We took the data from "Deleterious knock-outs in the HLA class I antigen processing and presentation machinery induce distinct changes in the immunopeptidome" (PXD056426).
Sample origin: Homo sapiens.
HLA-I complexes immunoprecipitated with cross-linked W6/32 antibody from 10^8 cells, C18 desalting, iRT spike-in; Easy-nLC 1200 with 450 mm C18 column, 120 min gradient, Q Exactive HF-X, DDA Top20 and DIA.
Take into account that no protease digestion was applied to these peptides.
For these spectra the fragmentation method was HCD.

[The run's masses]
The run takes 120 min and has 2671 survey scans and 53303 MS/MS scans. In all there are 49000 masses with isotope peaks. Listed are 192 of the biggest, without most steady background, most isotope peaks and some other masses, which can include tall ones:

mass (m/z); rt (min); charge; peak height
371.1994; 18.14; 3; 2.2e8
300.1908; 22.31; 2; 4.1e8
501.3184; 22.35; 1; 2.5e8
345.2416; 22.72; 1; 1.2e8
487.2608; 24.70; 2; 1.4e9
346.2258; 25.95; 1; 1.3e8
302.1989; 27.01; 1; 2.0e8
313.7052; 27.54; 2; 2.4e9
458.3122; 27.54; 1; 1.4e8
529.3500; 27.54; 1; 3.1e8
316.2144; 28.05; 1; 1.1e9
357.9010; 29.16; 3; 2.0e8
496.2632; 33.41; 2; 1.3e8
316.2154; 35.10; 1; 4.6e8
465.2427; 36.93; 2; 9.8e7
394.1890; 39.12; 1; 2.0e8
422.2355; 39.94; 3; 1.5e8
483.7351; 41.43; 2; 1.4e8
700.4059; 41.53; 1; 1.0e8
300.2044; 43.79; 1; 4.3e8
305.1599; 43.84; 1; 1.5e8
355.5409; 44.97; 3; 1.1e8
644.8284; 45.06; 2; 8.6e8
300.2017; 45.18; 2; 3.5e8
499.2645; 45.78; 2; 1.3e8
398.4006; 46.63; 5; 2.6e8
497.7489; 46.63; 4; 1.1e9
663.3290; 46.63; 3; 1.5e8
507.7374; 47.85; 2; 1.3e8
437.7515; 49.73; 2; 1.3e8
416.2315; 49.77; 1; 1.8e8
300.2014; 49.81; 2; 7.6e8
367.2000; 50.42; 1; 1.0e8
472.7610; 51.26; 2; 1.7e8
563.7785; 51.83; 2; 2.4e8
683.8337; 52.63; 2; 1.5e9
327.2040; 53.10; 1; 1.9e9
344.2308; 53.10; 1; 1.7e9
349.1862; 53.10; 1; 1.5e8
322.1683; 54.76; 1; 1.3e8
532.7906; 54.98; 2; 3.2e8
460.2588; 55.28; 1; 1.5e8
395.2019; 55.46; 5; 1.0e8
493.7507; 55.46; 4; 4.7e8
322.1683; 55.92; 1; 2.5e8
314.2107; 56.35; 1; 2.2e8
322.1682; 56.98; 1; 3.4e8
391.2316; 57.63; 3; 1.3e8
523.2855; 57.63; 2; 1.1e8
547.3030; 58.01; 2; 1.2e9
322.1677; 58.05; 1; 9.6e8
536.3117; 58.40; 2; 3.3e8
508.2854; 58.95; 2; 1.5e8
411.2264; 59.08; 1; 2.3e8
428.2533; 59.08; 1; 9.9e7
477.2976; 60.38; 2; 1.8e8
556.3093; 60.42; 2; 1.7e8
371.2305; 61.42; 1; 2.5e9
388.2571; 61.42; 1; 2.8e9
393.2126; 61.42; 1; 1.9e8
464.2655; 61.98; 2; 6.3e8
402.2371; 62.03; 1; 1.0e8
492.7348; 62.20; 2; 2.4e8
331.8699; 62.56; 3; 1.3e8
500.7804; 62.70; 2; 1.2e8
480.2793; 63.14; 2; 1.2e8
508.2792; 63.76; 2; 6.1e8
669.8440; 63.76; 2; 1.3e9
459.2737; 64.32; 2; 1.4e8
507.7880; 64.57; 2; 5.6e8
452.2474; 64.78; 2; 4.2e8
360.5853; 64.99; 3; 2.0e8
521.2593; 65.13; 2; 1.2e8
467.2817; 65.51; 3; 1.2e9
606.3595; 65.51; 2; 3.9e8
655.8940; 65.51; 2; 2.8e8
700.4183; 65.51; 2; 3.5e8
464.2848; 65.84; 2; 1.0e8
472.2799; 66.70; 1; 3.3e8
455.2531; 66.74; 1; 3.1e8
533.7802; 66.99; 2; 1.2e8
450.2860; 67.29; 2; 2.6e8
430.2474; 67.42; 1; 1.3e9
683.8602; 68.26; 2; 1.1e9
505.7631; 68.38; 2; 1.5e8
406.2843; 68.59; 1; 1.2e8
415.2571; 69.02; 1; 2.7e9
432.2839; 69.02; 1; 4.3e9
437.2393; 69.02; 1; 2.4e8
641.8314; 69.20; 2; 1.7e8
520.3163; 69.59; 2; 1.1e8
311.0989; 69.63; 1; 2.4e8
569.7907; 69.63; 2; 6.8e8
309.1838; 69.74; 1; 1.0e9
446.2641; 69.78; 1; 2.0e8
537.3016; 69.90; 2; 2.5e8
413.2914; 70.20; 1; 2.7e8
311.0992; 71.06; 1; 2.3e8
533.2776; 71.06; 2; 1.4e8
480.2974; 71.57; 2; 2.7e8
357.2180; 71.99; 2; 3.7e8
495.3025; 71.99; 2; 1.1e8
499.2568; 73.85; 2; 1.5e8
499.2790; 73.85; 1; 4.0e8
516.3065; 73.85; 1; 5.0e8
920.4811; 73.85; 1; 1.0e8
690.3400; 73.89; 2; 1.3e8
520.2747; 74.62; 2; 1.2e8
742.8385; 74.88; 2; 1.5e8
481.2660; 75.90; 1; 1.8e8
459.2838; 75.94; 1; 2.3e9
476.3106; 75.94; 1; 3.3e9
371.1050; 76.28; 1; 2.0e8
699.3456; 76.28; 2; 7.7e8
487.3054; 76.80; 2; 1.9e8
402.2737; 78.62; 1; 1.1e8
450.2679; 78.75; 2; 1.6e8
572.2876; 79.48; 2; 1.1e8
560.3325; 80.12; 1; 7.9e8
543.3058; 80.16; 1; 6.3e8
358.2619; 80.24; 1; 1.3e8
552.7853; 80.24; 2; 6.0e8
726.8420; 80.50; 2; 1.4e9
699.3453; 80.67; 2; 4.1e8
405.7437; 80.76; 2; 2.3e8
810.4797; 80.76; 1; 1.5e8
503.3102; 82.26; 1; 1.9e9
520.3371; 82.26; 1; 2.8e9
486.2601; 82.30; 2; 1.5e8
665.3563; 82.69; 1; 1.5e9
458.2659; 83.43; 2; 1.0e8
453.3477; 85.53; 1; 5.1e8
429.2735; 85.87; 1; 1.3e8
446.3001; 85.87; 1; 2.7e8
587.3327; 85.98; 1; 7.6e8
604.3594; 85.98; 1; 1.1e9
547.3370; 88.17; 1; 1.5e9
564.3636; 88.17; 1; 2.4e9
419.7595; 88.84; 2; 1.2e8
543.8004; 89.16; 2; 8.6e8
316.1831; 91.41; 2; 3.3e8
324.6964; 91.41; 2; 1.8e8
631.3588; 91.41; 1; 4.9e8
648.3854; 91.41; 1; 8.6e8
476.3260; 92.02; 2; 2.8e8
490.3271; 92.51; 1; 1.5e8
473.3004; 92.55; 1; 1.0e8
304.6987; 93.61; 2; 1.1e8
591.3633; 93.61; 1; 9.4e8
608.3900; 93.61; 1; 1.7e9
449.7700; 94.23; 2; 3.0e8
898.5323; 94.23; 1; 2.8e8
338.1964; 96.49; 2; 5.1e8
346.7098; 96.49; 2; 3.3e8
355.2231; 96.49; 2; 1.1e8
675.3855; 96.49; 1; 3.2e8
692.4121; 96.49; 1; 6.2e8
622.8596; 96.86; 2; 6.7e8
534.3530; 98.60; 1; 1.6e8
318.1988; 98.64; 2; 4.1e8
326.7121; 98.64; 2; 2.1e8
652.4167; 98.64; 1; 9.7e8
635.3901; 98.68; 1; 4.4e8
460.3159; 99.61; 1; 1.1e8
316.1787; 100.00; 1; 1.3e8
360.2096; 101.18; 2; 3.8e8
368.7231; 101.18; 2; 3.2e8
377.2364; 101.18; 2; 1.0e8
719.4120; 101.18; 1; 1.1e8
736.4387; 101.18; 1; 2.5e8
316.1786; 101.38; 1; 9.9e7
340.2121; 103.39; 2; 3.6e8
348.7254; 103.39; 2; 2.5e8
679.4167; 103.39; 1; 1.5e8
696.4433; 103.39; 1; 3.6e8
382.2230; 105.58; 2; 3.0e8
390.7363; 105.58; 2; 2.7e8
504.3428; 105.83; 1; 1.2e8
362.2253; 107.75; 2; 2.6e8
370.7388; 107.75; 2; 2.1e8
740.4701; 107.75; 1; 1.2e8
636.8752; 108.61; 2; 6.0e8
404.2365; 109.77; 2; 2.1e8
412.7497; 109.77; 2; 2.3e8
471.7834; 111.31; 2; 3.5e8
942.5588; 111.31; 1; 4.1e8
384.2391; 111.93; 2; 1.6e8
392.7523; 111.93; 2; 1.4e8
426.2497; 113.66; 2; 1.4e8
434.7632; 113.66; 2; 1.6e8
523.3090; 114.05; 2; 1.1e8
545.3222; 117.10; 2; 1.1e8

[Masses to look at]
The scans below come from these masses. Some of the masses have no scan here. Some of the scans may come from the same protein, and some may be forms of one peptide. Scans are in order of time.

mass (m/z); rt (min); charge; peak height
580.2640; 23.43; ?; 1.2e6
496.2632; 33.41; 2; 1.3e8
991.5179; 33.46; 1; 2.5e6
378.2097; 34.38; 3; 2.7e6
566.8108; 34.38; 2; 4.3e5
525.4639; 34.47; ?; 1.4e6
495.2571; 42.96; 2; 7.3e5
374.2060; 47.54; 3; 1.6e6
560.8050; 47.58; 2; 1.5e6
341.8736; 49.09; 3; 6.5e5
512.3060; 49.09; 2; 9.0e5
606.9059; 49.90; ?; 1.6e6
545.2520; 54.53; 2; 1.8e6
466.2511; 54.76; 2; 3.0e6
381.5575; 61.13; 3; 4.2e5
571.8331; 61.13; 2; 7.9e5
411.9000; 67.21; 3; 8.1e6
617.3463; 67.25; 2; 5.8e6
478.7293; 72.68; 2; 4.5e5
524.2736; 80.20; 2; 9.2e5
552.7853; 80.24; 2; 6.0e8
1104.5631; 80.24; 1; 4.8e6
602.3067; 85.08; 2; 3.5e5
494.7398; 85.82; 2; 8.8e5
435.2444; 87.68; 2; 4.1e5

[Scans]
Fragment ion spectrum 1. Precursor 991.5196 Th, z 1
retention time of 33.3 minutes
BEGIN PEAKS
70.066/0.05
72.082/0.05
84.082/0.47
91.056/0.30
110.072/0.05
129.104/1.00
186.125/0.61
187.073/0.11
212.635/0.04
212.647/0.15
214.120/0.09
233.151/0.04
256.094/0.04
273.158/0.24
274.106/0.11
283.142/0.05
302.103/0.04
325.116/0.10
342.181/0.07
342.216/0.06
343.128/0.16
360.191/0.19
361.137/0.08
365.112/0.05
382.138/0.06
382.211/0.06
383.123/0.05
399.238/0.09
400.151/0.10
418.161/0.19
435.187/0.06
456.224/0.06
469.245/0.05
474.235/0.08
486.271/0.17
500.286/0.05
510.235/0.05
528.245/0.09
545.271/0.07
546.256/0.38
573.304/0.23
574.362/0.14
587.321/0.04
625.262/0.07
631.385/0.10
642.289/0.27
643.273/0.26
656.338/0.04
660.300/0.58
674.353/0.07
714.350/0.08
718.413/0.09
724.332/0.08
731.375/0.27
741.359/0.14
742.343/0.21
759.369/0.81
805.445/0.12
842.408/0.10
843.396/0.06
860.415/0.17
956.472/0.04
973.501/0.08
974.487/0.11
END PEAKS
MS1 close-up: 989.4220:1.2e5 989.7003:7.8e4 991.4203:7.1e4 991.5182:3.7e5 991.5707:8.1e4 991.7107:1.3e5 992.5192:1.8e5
Best match: GESSGKNVTL (prob. 0.99)
Marked peaks: 72.082 = immonium V, 84.082 = immonium K-NH3, 186.125 = internal-GK, 187.073 = b2, 214.120 = internal-NV, 233.151 = y2, 273.158 = internal-SGK, 274.106 = b3, 342.216 = internal-KNV, 360.191 = internal-SSGK, 361.137 = b4, 399.238 = internal-GKNV, 400.151 = b5-H2O, 418.161 = b5, 528.245 = b6-H2O, 546.256 = b6, 574.362 = y5, 631.385 = y6, 642.289 = b7-H2O, 643.273 = b7-NH3, 660.300 = b7, 718.413 = y7, 731.375 = a8, 741.359 = b8-H2O, 742.343 = b8-NH3, 759.369 = b8, 805.445 = y8, 842.408 = b9-H2O, 843.396 = b9-NH3, 860.415 = b9, 973.501 = prec-H2O, 974.487 = prec-NH3

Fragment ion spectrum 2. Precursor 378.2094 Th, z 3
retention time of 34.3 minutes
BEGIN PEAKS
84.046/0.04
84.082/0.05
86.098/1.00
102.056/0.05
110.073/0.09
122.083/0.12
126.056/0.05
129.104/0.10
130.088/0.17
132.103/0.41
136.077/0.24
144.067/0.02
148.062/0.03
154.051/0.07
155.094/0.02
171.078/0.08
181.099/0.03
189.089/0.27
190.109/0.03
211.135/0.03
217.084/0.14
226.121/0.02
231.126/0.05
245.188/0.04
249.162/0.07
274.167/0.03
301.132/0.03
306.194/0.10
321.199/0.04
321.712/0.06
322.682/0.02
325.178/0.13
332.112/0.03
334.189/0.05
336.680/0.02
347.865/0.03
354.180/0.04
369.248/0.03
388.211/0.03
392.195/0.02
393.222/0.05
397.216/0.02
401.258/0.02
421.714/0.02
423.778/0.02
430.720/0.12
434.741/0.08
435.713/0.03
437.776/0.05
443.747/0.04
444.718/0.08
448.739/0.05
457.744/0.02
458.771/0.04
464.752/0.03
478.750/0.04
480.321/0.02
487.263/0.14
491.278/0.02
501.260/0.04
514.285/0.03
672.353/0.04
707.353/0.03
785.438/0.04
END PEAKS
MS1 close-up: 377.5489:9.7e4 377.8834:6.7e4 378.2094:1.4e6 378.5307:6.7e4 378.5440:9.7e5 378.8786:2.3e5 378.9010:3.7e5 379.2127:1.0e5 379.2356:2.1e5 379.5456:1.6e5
Best match: SEDKKHYIL (prob. 0.95)
Marked peaks: 84.046 = immonium E-H2O, 84.082 = immonium K-NH3, 86.098 = immonium L/I, 102.056 = immonium E, 110.073 = immonium H, 132.103 = y1, 136.077 = immonium Y, 189.089 = a2, 217.084 = b2, 245.188 = y2, 301.132 = internal-HY, 332.112 = b3, 354.180 = b6-H2O++, 401.258 = y6++, 435.713 = b7-H2O++, 444.718 = b7++, 458.771 = y7++, 501.260 = b8++, 514.285 = y8-H2O++, 707.353 = b6-H2O

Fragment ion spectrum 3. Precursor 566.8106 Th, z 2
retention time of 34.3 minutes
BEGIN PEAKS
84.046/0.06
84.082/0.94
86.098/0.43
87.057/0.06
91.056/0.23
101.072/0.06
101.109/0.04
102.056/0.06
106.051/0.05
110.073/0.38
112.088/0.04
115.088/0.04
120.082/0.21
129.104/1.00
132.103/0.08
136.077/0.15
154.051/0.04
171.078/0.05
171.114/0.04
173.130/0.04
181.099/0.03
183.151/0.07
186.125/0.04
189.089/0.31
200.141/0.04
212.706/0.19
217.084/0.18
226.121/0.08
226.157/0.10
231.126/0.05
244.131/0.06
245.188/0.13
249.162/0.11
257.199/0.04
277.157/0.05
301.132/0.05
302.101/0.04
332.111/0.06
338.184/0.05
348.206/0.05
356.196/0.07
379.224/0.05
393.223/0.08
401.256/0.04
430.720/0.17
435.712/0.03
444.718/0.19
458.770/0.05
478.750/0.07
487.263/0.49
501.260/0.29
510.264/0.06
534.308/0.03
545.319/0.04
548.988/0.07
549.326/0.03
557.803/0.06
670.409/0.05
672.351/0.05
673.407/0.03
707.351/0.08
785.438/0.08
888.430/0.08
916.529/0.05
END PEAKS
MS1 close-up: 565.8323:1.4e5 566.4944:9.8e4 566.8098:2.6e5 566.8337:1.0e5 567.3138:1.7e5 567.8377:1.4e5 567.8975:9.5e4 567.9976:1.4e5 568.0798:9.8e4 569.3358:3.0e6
The same neutral mass as scan 2, at another charge and at about the same time. Shared peaks include scan 2's b2, b3, b7++, b8++, y1, y2, y6++ and y7++.
Best match: SEDKKHYIL (prob. 0.99)
Marked peaks: 84.046 = immonium E-H2O, 84.082 = immonium K-NH3, 86.098 = immonium L/I, 101.109 = immonium K, 102.056 = immonium E, 110.073 = immonium H, 132.103 = y1, 136.077 = immonium Y, 189.089 = a2, 217.084 = b2, 245.188 = y2, 332.111 = b3, 401.256 = y6++, 435.712 = b7-H2O++, 444.718 = b7++, 458.770 = y7++, 501.260 = b8++, 545.319 = y4, 557.803 = prec-H2O++, 673.407 = y5, 707.351 = b6-H2O, 888.430 = b7, 916.529 = y7

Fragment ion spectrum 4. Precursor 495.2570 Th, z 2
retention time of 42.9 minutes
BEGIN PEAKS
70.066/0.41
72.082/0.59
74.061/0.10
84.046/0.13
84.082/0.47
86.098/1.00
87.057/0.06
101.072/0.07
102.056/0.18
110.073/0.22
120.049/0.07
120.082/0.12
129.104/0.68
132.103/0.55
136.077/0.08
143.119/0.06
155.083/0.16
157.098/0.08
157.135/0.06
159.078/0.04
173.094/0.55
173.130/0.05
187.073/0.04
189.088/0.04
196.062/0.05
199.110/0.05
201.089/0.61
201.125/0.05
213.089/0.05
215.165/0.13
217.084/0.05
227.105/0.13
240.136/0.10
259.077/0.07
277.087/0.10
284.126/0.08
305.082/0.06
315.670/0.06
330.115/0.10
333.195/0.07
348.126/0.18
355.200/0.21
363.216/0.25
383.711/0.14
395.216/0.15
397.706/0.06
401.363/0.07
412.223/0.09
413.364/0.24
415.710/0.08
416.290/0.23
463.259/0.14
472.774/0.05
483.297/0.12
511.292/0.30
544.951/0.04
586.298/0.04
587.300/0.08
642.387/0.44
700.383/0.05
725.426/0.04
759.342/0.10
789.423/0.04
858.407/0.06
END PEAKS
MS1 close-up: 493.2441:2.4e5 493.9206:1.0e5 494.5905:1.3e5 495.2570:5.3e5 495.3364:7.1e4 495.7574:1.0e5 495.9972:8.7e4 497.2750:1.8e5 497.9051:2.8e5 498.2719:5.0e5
Best match: AEM[Oxidation]PEKGVL (prob. 0.99)
Marked peaks: 70.066 = immonium P, 72.082 = immonium V, 84.046 = immonium E-H2O, 84.082 = immonium K-NH3, 86.098 = immonium L/I, 102.056 = immonium E, 129.104 = internal-GV-CO, 132.103 = y1, 157.098 = internal-GV, 173.094 = a2, 199.110 = internal-PE-CO, 201.089 = b2, 227.105 = internal-PE, 259.077 = internal-EM[Oxidation]-H2O, 277.087 = internal-EM[Oxidation], 284.126 = b3-CH4SO, 330.115 = b3-H2O, 348.126 = b3, 355.200 = internal-PEK, 363.216 = y7-CH4SO++, 395.216 = y7++, 412.223 = internal-PEKG, 416.290 = y4, 463.259 = prec-CH4SO++, 511.292 = internal-PEKGV, 642.387 = y6, 725.426 = y7-CH4SO, 759.342 = b7, 789.423 = y7, 858.407 = b8

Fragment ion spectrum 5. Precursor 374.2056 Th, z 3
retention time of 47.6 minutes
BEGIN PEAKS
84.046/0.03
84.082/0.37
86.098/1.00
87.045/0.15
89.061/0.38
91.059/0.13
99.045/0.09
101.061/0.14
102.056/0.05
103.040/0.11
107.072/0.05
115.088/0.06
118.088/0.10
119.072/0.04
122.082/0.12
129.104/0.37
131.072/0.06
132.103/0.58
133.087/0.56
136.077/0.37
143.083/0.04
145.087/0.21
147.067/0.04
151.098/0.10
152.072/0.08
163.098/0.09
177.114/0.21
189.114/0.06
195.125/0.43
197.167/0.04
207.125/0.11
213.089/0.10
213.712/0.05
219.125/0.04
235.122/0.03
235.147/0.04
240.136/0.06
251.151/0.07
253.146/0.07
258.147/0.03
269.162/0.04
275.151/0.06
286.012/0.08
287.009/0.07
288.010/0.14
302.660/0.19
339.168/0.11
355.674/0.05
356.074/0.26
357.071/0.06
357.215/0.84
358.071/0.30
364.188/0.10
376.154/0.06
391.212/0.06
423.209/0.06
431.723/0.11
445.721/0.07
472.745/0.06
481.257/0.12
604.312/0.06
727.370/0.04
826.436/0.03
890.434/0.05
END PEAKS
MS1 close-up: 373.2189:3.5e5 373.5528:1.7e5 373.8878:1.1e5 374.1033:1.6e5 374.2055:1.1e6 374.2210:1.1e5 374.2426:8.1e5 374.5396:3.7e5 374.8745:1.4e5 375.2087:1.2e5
Best match: KEKEPDYVL (prob. 0.99)
Marked peaks: 84.046 = immonium E-H2O, 84.082 = immonium K-NH3, 86.098 = immonium L/I, 102.056 = immonium E, 132.103 = y1, 136.077 = immonium Y, 240.136 = b2-H2O, 258.147 = b2, 355.674 = b6-NH3++, 364.188 = b6++, 376.154 = internal-PDY, 445.721 = b7++, 727.370 = b6, 890.434 = b7

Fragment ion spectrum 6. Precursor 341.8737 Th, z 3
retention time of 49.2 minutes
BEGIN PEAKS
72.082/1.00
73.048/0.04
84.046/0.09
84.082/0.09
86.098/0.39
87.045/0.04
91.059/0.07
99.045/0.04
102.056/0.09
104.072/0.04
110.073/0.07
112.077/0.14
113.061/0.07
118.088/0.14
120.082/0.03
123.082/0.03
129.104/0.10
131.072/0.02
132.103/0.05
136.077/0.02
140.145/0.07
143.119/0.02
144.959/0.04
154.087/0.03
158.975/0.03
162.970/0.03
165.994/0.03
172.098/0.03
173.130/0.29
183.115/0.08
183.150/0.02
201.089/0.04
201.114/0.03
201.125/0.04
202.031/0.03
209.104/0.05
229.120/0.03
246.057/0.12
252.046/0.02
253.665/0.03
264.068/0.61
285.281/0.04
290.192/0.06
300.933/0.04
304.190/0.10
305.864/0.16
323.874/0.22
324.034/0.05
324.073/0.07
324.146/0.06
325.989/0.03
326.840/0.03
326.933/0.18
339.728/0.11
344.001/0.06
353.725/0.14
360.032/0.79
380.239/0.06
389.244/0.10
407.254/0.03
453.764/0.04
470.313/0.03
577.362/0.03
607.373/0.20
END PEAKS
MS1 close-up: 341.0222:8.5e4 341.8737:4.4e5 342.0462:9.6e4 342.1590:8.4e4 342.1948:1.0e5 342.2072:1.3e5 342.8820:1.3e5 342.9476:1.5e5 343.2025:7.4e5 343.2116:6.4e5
Best match: SILRHVAEV (prob. 0.99)
Marked peaks: 72.082 = immonium V, 84.046 = immonium E-H2O, 86.098 = immonium L/I, 102.056 = immonium E, 110.073 = immonium H, 118.088 = y1, 173.130 = a2, 183.115 = b2-H2O, 201.125 = b2, 229.120 = y2-H2O, 304.190 = b5++, 353.725 = b6++, 380.239 = b7-H2O++, 389.244 = b7++, 407.254 = internal-LRH, 453.764 = b8++, 470.313 = b4, 607.373 = b5

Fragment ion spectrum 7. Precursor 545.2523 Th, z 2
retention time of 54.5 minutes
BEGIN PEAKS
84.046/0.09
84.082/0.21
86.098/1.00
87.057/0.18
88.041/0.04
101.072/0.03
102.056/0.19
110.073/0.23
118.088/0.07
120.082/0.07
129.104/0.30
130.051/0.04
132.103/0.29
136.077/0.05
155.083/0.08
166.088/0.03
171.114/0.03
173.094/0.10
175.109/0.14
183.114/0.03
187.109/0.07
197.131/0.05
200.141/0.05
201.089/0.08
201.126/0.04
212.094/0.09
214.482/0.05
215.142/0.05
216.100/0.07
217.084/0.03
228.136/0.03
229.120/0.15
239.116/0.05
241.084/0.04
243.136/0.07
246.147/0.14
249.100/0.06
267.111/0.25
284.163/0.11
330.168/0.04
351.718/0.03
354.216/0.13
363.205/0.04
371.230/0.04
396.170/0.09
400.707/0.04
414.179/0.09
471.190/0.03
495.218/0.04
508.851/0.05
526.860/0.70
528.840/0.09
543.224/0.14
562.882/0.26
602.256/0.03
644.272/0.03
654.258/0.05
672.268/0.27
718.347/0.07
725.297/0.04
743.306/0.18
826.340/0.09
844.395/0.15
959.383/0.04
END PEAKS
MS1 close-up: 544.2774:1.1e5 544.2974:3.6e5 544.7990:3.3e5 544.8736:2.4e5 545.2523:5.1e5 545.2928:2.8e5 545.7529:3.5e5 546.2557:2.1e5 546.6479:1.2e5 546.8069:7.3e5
Best match: HEFEEATNL (prob. 0.99)
Marked peaks: 84.046 = immonium E-H2O, 86.098 = immonium L/I, 87.057 = immonium N, 102.056 = immonium E, 110.073 = immonium H, 120.082 = immonium F, 132.103 = y1, 155.083 = internal-AT-H2O, 173.094 = internal-AT, 201.089 = internal-EA, 216.100 = internal-TN, 228.136 = y2-H2O, 229.120 = y2-NH3, 239.116 = a2, 246.147 = y2, 249.100 = b2-H2O, 267.111 = b2, 330.168 = y3-NH3, 396.170 = b3-H2O, 414.179 = b3, 471.190 = b8-NH3++, 543.224 = b4, 644.272 = a5, 654.258 = b5-H2O, 672.268 = b5, 725.297 = b6-H2O, 743.306 = b6, 826.340 = b7-H2O

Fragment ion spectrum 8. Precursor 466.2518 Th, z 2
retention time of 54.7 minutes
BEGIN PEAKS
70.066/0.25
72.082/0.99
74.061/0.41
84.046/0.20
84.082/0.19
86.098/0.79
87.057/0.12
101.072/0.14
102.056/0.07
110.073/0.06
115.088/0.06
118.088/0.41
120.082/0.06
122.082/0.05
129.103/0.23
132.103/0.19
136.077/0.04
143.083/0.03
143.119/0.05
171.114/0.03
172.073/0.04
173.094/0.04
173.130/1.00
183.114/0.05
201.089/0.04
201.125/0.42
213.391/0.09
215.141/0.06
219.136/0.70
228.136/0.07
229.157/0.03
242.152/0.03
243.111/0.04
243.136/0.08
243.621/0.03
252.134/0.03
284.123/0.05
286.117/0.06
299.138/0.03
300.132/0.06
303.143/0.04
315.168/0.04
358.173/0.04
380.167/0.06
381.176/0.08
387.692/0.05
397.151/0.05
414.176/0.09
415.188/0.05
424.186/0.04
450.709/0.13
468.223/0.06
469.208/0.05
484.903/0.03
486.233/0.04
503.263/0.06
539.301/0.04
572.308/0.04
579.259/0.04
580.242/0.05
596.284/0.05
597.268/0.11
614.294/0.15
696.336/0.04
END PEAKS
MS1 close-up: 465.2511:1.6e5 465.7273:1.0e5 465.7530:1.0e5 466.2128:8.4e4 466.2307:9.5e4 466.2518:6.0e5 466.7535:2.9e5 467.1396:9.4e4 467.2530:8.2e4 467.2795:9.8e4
Best match: SLNGNQVTV (prob. 0.99)
Marked peaks: 72.082 = immonium V, 74.061 = immonium T, 84.046 = immonium Q-NH3, 86.098 = immonium L/I, 87.057 = immonium N, 101.072 = immonium Q, 118.088 = y1, 172.073 = internal-NG, 173.130 = a2, 183.114 = b2-H2O, 201.125 = b2, 219.136 = y2, 228.136 = internal-LN, 243.111 = internal-NQ, 286.117 = internal-NGN, 300.132 = internal-GNQ, 315.168 = b3, 414.176 = internal-NGNQ, 468.223 = b5-H2O, 469.208 = b5-NH3, 486.233 = b5, 596.284 = b6-H2O, 597.268 = b6-NH3, 614.294 = b6, 696.336 = b7-NH3

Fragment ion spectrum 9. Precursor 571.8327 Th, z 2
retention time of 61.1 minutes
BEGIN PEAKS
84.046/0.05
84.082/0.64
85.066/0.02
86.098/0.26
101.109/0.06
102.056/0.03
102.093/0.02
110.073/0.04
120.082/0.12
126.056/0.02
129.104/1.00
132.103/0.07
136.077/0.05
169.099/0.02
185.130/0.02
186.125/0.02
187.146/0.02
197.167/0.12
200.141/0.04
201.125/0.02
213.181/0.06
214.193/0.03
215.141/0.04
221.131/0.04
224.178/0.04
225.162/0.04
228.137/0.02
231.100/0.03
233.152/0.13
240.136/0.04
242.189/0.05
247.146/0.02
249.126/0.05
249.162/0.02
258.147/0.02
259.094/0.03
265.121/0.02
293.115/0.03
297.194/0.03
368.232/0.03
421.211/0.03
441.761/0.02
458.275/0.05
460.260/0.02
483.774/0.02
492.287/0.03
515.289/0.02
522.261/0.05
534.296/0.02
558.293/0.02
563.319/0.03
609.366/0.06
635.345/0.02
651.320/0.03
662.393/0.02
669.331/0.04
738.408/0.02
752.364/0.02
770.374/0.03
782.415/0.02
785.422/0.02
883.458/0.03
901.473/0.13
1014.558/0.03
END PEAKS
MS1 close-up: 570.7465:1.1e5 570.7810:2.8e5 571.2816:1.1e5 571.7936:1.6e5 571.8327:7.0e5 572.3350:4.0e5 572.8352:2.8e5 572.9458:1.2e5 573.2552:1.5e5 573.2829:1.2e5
Best match: KIYEKTFTL (prob. 0.99)
Marked peaks: 84.046 = immonium E-H2O, 84.082 = immonium K-NH3, 86.098 = immonium L/I, 101.109 = a1, 102.056 = immonium E, 120.082 = immonium F, 132.103 = y1, 136.077 = immonium Y, 214.193 = a2, 215.141 = y2-H2O, 224.178 = b2-H2O, 225.162 = b2-NH3, 233.152 = y2, 242.189 = b2, 421.211 = internal-YEK, 522.261 = internal-YEKT, 534.296 = b4, 563.319 = prec-NH3++, 609.366 = y5, 662.393 = b5, 738.408 = y6, 883.458 = y7-H2O, 901.473 = y7, 1014.558 = y8

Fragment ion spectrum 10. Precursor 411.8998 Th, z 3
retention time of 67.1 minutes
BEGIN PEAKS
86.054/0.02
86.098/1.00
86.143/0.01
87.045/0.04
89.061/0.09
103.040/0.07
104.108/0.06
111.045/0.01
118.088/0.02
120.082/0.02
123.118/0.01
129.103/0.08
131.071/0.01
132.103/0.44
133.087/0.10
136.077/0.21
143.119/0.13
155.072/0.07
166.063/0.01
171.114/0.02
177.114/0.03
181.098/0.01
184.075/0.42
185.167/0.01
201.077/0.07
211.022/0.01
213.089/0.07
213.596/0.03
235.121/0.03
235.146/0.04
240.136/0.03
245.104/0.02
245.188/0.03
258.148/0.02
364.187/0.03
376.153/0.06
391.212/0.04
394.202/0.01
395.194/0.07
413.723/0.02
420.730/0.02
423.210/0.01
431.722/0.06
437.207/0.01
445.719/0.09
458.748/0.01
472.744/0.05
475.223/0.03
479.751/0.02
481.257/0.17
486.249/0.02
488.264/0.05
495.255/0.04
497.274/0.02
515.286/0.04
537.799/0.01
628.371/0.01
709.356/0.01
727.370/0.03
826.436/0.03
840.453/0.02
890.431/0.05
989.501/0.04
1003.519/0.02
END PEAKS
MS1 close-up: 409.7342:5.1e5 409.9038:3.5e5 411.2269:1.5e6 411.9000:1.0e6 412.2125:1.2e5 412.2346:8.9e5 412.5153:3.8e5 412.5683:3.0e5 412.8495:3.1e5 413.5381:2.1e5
Compared with scan 5, the neutral mass is about 113.08 Da heavier. Shared peaks include that scan's b2, b6, b6++, b7, b7++ and y1.
Best match: KEKEPDYVLL (prob. 0.99)
Marked peaks: 86.098 = immonium L/I, 132.103 = y1, 136.077 = immonium Y, 213.089 = internal-PD, 240.136 = b2-H2O, 245.188 = y2, 258.148 = b2, 364.187 = b6++, 376.153 = internal-PDY, 437.207 = b7-NH3++, 445.719 = b7++, 475.223 = internal-PDYV, 486.249 = b8-H2O++, 495.255 = b8++, 497.274 = b4-H2O, 515.286 = b4, 709.356 = b6-H2O, 727.370 = b6, 890.431 = b7, 989.501 = b8

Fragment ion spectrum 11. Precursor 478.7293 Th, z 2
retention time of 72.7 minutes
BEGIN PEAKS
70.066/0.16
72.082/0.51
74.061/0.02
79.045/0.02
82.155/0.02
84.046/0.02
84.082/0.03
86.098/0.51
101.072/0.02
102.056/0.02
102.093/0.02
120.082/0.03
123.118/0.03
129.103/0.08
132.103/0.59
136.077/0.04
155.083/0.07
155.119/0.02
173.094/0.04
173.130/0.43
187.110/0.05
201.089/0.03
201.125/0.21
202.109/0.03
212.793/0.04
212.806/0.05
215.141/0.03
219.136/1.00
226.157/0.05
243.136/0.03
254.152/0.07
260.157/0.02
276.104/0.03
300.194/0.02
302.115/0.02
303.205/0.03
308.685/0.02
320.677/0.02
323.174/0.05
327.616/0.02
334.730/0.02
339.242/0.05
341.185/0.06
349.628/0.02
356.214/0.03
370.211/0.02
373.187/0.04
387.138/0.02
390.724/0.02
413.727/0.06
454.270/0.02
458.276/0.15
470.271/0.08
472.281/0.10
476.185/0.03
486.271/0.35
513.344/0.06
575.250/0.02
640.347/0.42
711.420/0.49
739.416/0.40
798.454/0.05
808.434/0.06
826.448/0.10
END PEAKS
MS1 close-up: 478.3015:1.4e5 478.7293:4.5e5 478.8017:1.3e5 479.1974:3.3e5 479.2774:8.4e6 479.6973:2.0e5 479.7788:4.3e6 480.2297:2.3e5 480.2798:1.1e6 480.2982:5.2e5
Best match: AEM[Oxidation]GAYVSL (prob. 0.99)
Marked peaks: 72.082 = immonium V, 84.046 = immonium E-H2O, 86.098 = immonium L/I, 102.056 = immonium E, 132.103 = y1, 136.077 = immonium Y, 173.094 = a2, 187.110 = internal-VS, 201.089 = b2, 201.125 = y2-H2O, 219.136 = y2, 276.104 = internal-M[Oxidation]GA, 300.194 = y3-H2O, 387.138 = b4-H2O, 476.185 = b5, 575.250 = b6-CH4SO
Likely also present: RESIPGVSL [z=2] - 373.187 = b3, 472.281 = y5, 486.271 = b4, 640.347 = b6, 739.416 = b7, 826.448 = b8

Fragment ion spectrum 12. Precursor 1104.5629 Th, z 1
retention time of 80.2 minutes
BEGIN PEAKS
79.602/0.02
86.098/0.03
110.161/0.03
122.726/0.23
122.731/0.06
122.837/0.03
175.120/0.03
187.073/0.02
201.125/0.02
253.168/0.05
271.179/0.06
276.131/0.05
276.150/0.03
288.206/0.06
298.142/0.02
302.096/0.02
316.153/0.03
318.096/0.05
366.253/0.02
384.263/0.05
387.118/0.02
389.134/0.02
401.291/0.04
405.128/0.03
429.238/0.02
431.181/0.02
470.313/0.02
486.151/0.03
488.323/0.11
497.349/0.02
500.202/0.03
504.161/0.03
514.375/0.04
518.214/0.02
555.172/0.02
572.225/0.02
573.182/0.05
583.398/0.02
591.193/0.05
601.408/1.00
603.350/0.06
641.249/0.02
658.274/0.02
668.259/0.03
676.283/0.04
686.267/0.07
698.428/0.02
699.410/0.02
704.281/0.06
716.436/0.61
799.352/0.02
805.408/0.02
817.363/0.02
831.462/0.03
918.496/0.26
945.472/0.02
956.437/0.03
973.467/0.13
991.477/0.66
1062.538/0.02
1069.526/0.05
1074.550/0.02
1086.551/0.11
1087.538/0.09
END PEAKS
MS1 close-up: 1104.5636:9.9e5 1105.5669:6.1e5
Best match: GESDDSILRL (prob. 0.99)
Marked peaks: 86.098 = immonium L/I, 187.073 = b2, 201.125 = internal-SI, 288.206 = y2, 298.142 = internal-DSI-H2O, 316.153 = internal-DSI, 318.096 = internal-SDD, 389.134 = b4, 401.291 = y3, 405.128 = internal-SDDS, 429.238 = internal-DSIL, 431.181 = internal-DDSI, 470.313 = internal-SILR, 486.151 = b5-H2O, 504.161 = b5, 514.375 = y4, 573.182 = b6-H2O, 583.398 = y5-H2O, 591.193 = b6, 601.408 = y5, 676.283 = a7, 686.267 = b7-H2O, 698.428 = y6-H2O, 699.410 = y6-NH3, 704.281 = b7, 716.436 = y6, 799.352 = b8-H2O, 817.363 = b8, 831.462 = y7, 918.496 = y8, 945.472 = a9, 956.437 = b9-NH3, 973.467 = b9, 1086.551 = prec-H2O, 1087.538 = prec-NH3

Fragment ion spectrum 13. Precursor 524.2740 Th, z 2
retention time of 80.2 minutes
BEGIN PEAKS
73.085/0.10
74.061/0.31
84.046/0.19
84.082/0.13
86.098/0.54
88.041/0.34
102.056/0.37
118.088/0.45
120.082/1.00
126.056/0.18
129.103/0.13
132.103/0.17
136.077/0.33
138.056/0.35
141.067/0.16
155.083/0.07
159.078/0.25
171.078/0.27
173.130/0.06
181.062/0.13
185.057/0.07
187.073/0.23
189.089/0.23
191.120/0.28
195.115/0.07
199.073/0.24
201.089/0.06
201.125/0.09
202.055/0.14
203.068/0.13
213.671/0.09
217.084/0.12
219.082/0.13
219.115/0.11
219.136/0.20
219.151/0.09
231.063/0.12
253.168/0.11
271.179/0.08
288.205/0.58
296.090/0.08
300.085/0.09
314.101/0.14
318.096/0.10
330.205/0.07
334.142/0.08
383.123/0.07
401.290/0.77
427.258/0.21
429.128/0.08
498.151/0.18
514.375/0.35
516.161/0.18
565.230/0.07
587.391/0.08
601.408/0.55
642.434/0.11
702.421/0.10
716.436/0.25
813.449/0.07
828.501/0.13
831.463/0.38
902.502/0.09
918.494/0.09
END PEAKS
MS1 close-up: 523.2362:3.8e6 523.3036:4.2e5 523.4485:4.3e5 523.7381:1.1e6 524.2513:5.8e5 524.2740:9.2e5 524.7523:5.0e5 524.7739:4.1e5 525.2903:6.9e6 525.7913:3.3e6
Relative to scan 12, this peptide measures about 57.02 Da lighter. The peaks in common include scan 12's y2, y3, y4, y5, y6, y7 and y8.
Best match: ESDDSILRL (prob. 0.99)
Marked peaks: 84.046 = immonium E-H2O, 86.098 = immonium L/I, 88.041 = immonium D, 102.056 = a1, 132.103 = y1, 189.089 = a2, 199.073 = b2-H2O, 217.084 = b2, 271.179 = y2-NH3, 288.205 = y2, 300.085 = internal-SDD-H2O, 314.101 = b3-H2O, 318.096 = internal-SDD, 401.290 = y3, 429.128 = b4-H2O, 514.375 = y4, 516.161 = b5-H2O, 601.408 = y5, 716.436 = y6, 813.449 = y7-H2O, 831.463 = y7, 918.494 = y8

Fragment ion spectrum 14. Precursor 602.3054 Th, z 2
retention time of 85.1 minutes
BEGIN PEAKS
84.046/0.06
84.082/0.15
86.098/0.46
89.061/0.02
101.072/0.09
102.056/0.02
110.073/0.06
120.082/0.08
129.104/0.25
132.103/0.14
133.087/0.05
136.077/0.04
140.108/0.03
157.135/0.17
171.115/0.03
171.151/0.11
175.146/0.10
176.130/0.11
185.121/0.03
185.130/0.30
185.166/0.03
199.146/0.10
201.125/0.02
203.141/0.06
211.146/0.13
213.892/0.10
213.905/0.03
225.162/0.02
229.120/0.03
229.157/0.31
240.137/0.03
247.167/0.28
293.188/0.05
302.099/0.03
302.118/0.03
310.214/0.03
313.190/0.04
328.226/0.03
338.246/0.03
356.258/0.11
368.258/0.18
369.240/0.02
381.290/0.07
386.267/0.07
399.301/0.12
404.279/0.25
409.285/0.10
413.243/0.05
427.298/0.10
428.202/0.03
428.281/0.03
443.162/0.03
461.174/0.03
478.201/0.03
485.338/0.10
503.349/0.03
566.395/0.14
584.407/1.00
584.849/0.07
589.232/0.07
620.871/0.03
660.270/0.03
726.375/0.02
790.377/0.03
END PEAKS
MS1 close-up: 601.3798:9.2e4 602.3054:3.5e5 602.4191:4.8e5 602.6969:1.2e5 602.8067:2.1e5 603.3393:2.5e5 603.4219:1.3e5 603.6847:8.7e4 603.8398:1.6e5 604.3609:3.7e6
Best match: IALDPDTM[Oxidation]QAL (prob. 0.99)
Marked peaks: 84.046 = immonium Q-NH3, 86.098 = immonium L/I, 101.072 = immonium Q, 132.103 = y1, 157.135 = a2, 185.130 = b2, 203.141 = y2, 313.190 = y3-H2O, 413.243 = b4, 726.375 = b7

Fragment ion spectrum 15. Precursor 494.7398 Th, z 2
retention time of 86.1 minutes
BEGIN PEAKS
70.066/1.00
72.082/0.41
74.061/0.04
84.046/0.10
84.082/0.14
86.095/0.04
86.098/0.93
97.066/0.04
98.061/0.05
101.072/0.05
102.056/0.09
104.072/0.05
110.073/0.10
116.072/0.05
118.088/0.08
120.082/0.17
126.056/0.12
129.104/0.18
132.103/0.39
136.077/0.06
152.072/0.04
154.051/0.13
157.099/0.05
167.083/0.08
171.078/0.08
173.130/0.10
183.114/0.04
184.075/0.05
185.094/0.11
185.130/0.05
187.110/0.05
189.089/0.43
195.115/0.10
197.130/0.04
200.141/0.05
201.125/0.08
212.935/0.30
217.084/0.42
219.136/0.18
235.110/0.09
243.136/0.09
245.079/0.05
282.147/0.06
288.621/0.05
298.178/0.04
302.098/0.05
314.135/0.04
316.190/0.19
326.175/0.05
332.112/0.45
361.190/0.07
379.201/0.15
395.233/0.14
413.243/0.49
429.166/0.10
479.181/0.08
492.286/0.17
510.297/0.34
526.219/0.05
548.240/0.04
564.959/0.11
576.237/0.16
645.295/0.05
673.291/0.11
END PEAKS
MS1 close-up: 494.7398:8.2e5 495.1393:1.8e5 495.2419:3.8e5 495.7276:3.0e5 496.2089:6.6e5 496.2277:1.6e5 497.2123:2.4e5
Best match: SEDFPPPSL (prob. 0.99)
Marked peaks: 70.066 = immonium P, 84.046 = immonium E-H2O, 86.098 = immonium L/I, 102.056 = immonium E, 120.082 = immonium F, 132.103 = y1, 157.099 = internal-PS-CO, 167.083 = internal-PS-H2O, 185.094 = internal-PS, 189.089 = a2, 195.115 = internal-PP, 201.125 = y2-H2O, 217.084 = b2, 219.136 = y2, 245.079 = internal-ED, 282.147 = internal-PPS, 298.178 = y3-H2O, 316.190 = y3, 332.112 = b3, 379.201 = internal-PPPS, 395.233 = y4-H2O, 413.243 = y4, 479.181 = b4, 492.286 = y5-H2O, 510.297 = y5, 548.240 = a5, 576.237 = b5, 645.295 = a6, 673.291 = b6

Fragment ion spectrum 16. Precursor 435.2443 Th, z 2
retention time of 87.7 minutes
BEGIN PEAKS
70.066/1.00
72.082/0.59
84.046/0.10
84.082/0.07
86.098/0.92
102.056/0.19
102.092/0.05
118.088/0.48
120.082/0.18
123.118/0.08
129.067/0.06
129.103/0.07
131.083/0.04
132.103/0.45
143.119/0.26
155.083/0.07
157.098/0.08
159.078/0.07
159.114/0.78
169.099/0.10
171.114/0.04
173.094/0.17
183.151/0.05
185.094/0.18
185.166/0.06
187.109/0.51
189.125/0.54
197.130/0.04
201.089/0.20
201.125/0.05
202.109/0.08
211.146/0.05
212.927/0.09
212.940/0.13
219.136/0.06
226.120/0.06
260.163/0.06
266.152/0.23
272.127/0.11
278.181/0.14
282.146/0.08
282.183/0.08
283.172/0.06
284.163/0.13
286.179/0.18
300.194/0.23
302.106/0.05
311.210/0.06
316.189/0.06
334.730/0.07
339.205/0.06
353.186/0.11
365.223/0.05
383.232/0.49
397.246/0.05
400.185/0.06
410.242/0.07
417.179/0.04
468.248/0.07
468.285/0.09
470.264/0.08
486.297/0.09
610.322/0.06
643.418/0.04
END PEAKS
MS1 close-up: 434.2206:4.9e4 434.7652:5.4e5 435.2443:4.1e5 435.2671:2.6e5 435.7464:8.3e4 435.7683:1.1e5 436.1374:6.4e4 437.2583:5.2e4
Best match: AEAAGPLAGL (prob. 0.90)
Marked peaks: 70.066 = immonium P, 84.046 = immonium E-H2O, 86.098 = immonium L/I, 102.056 = immonium E, 132.103 = y1, 171.114 = y2-H2O, 173.094 = a2, 189.125 = y2, 201.089 = b2, 226.120 = internal-AGP, 260.163 = y3, 272.127 = b3, 282.183 = internal-PLA, 339.205 = internal-AGPL, 400.185 = b5, 610.322 = b7

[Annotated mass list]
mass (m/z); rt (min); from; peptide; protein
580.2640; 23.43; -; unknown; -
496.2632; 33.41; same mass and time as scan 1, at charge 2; GESSGKNVTL; RPL4
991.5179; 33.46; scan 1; GESSGKNVTL; RPL4
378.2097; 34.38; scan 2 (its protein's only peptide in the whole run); SEDKKHYIL; ACAD9 (rests on one peptide)
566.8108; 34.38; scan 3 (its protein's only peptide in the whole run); SEDKKHYIL; ACAD9 (rests on one peptide)
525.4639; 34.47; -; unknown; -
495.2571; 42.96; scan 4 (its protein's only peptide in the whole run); AEM[Oxidation]PEKGVL; FOXO3B (or a close relative) (rests on one peptide)
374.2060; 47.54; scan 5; KEKEPDYVL; STAU2
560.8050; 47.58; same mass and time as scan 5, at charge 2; KEKEPDYVL; STAU2
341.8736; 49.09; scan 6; SILRHVAEV; EIF2S1
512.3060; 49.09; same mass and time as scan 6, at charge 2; SILRHVAEV; EIF2S1
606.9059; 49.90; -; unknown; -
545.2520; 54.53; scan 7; HEFEEATNL; YIPF2
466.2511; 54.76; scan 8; SLNGNQVTV; QSER1
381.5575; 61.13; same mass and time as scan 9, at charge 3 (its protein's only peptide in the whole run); KIYEKTFTL; ZNF567 (rests on one peptide)
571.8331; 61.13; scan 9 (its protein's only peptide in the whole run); KIYEKTFTL; ZNF567 (rests on one peptide)
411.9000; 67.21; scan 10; KEKEPDYVLL; STAU2
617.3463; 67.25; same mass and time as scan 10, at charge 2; KEKEPDYVLL; STAU2
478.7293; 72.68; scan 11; AEM[Oxidation]GAYVSL; EIF2S1
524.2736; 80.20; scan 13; ESDDSILRL; RPS21
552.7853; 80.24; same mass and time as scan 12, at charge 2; GESDDSILRL; RPS21
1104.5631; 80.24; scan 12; GESDDSILRL; RPS21
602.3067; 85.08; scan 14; IALDPDTM[Oxidation]QAL; QSER1
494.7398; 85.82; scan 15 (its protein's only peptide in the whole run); SEDFPPPSL; TSC22D1 (rests on one peptide)
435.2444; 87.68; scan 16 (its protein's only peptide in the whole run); AEAAGPLAGL; STARD8 (rests on one peptide)

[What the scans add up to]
- Scans 5 and 10: 2 peptides of Double-stranded RNA-binding protein Staufen homolog 2 (STAU2, Q9NUL3). These scans cover residues 320-329 of its 570 residues.
- Scans 6 and 11: 2 peptides of Eukaryotic translation initiation factor 2 subunit 1 (EIF2S1, P05198). These scans cover residues 28-36 and 110-118 of its 315 residues.
- Scans 8 and 14: 2 peptides of Glutamine and serine-rich protein 1 (QSER1, Q2KHR3). These scans cover residues 920-928 and 1559-1569 of its 1735 residues.
- Scans 12 and 13: 2 peptides of Small ribosomal subunit protein eS21 (RPS21, P63220). These scans cover residues 63-72 of its 83 residues.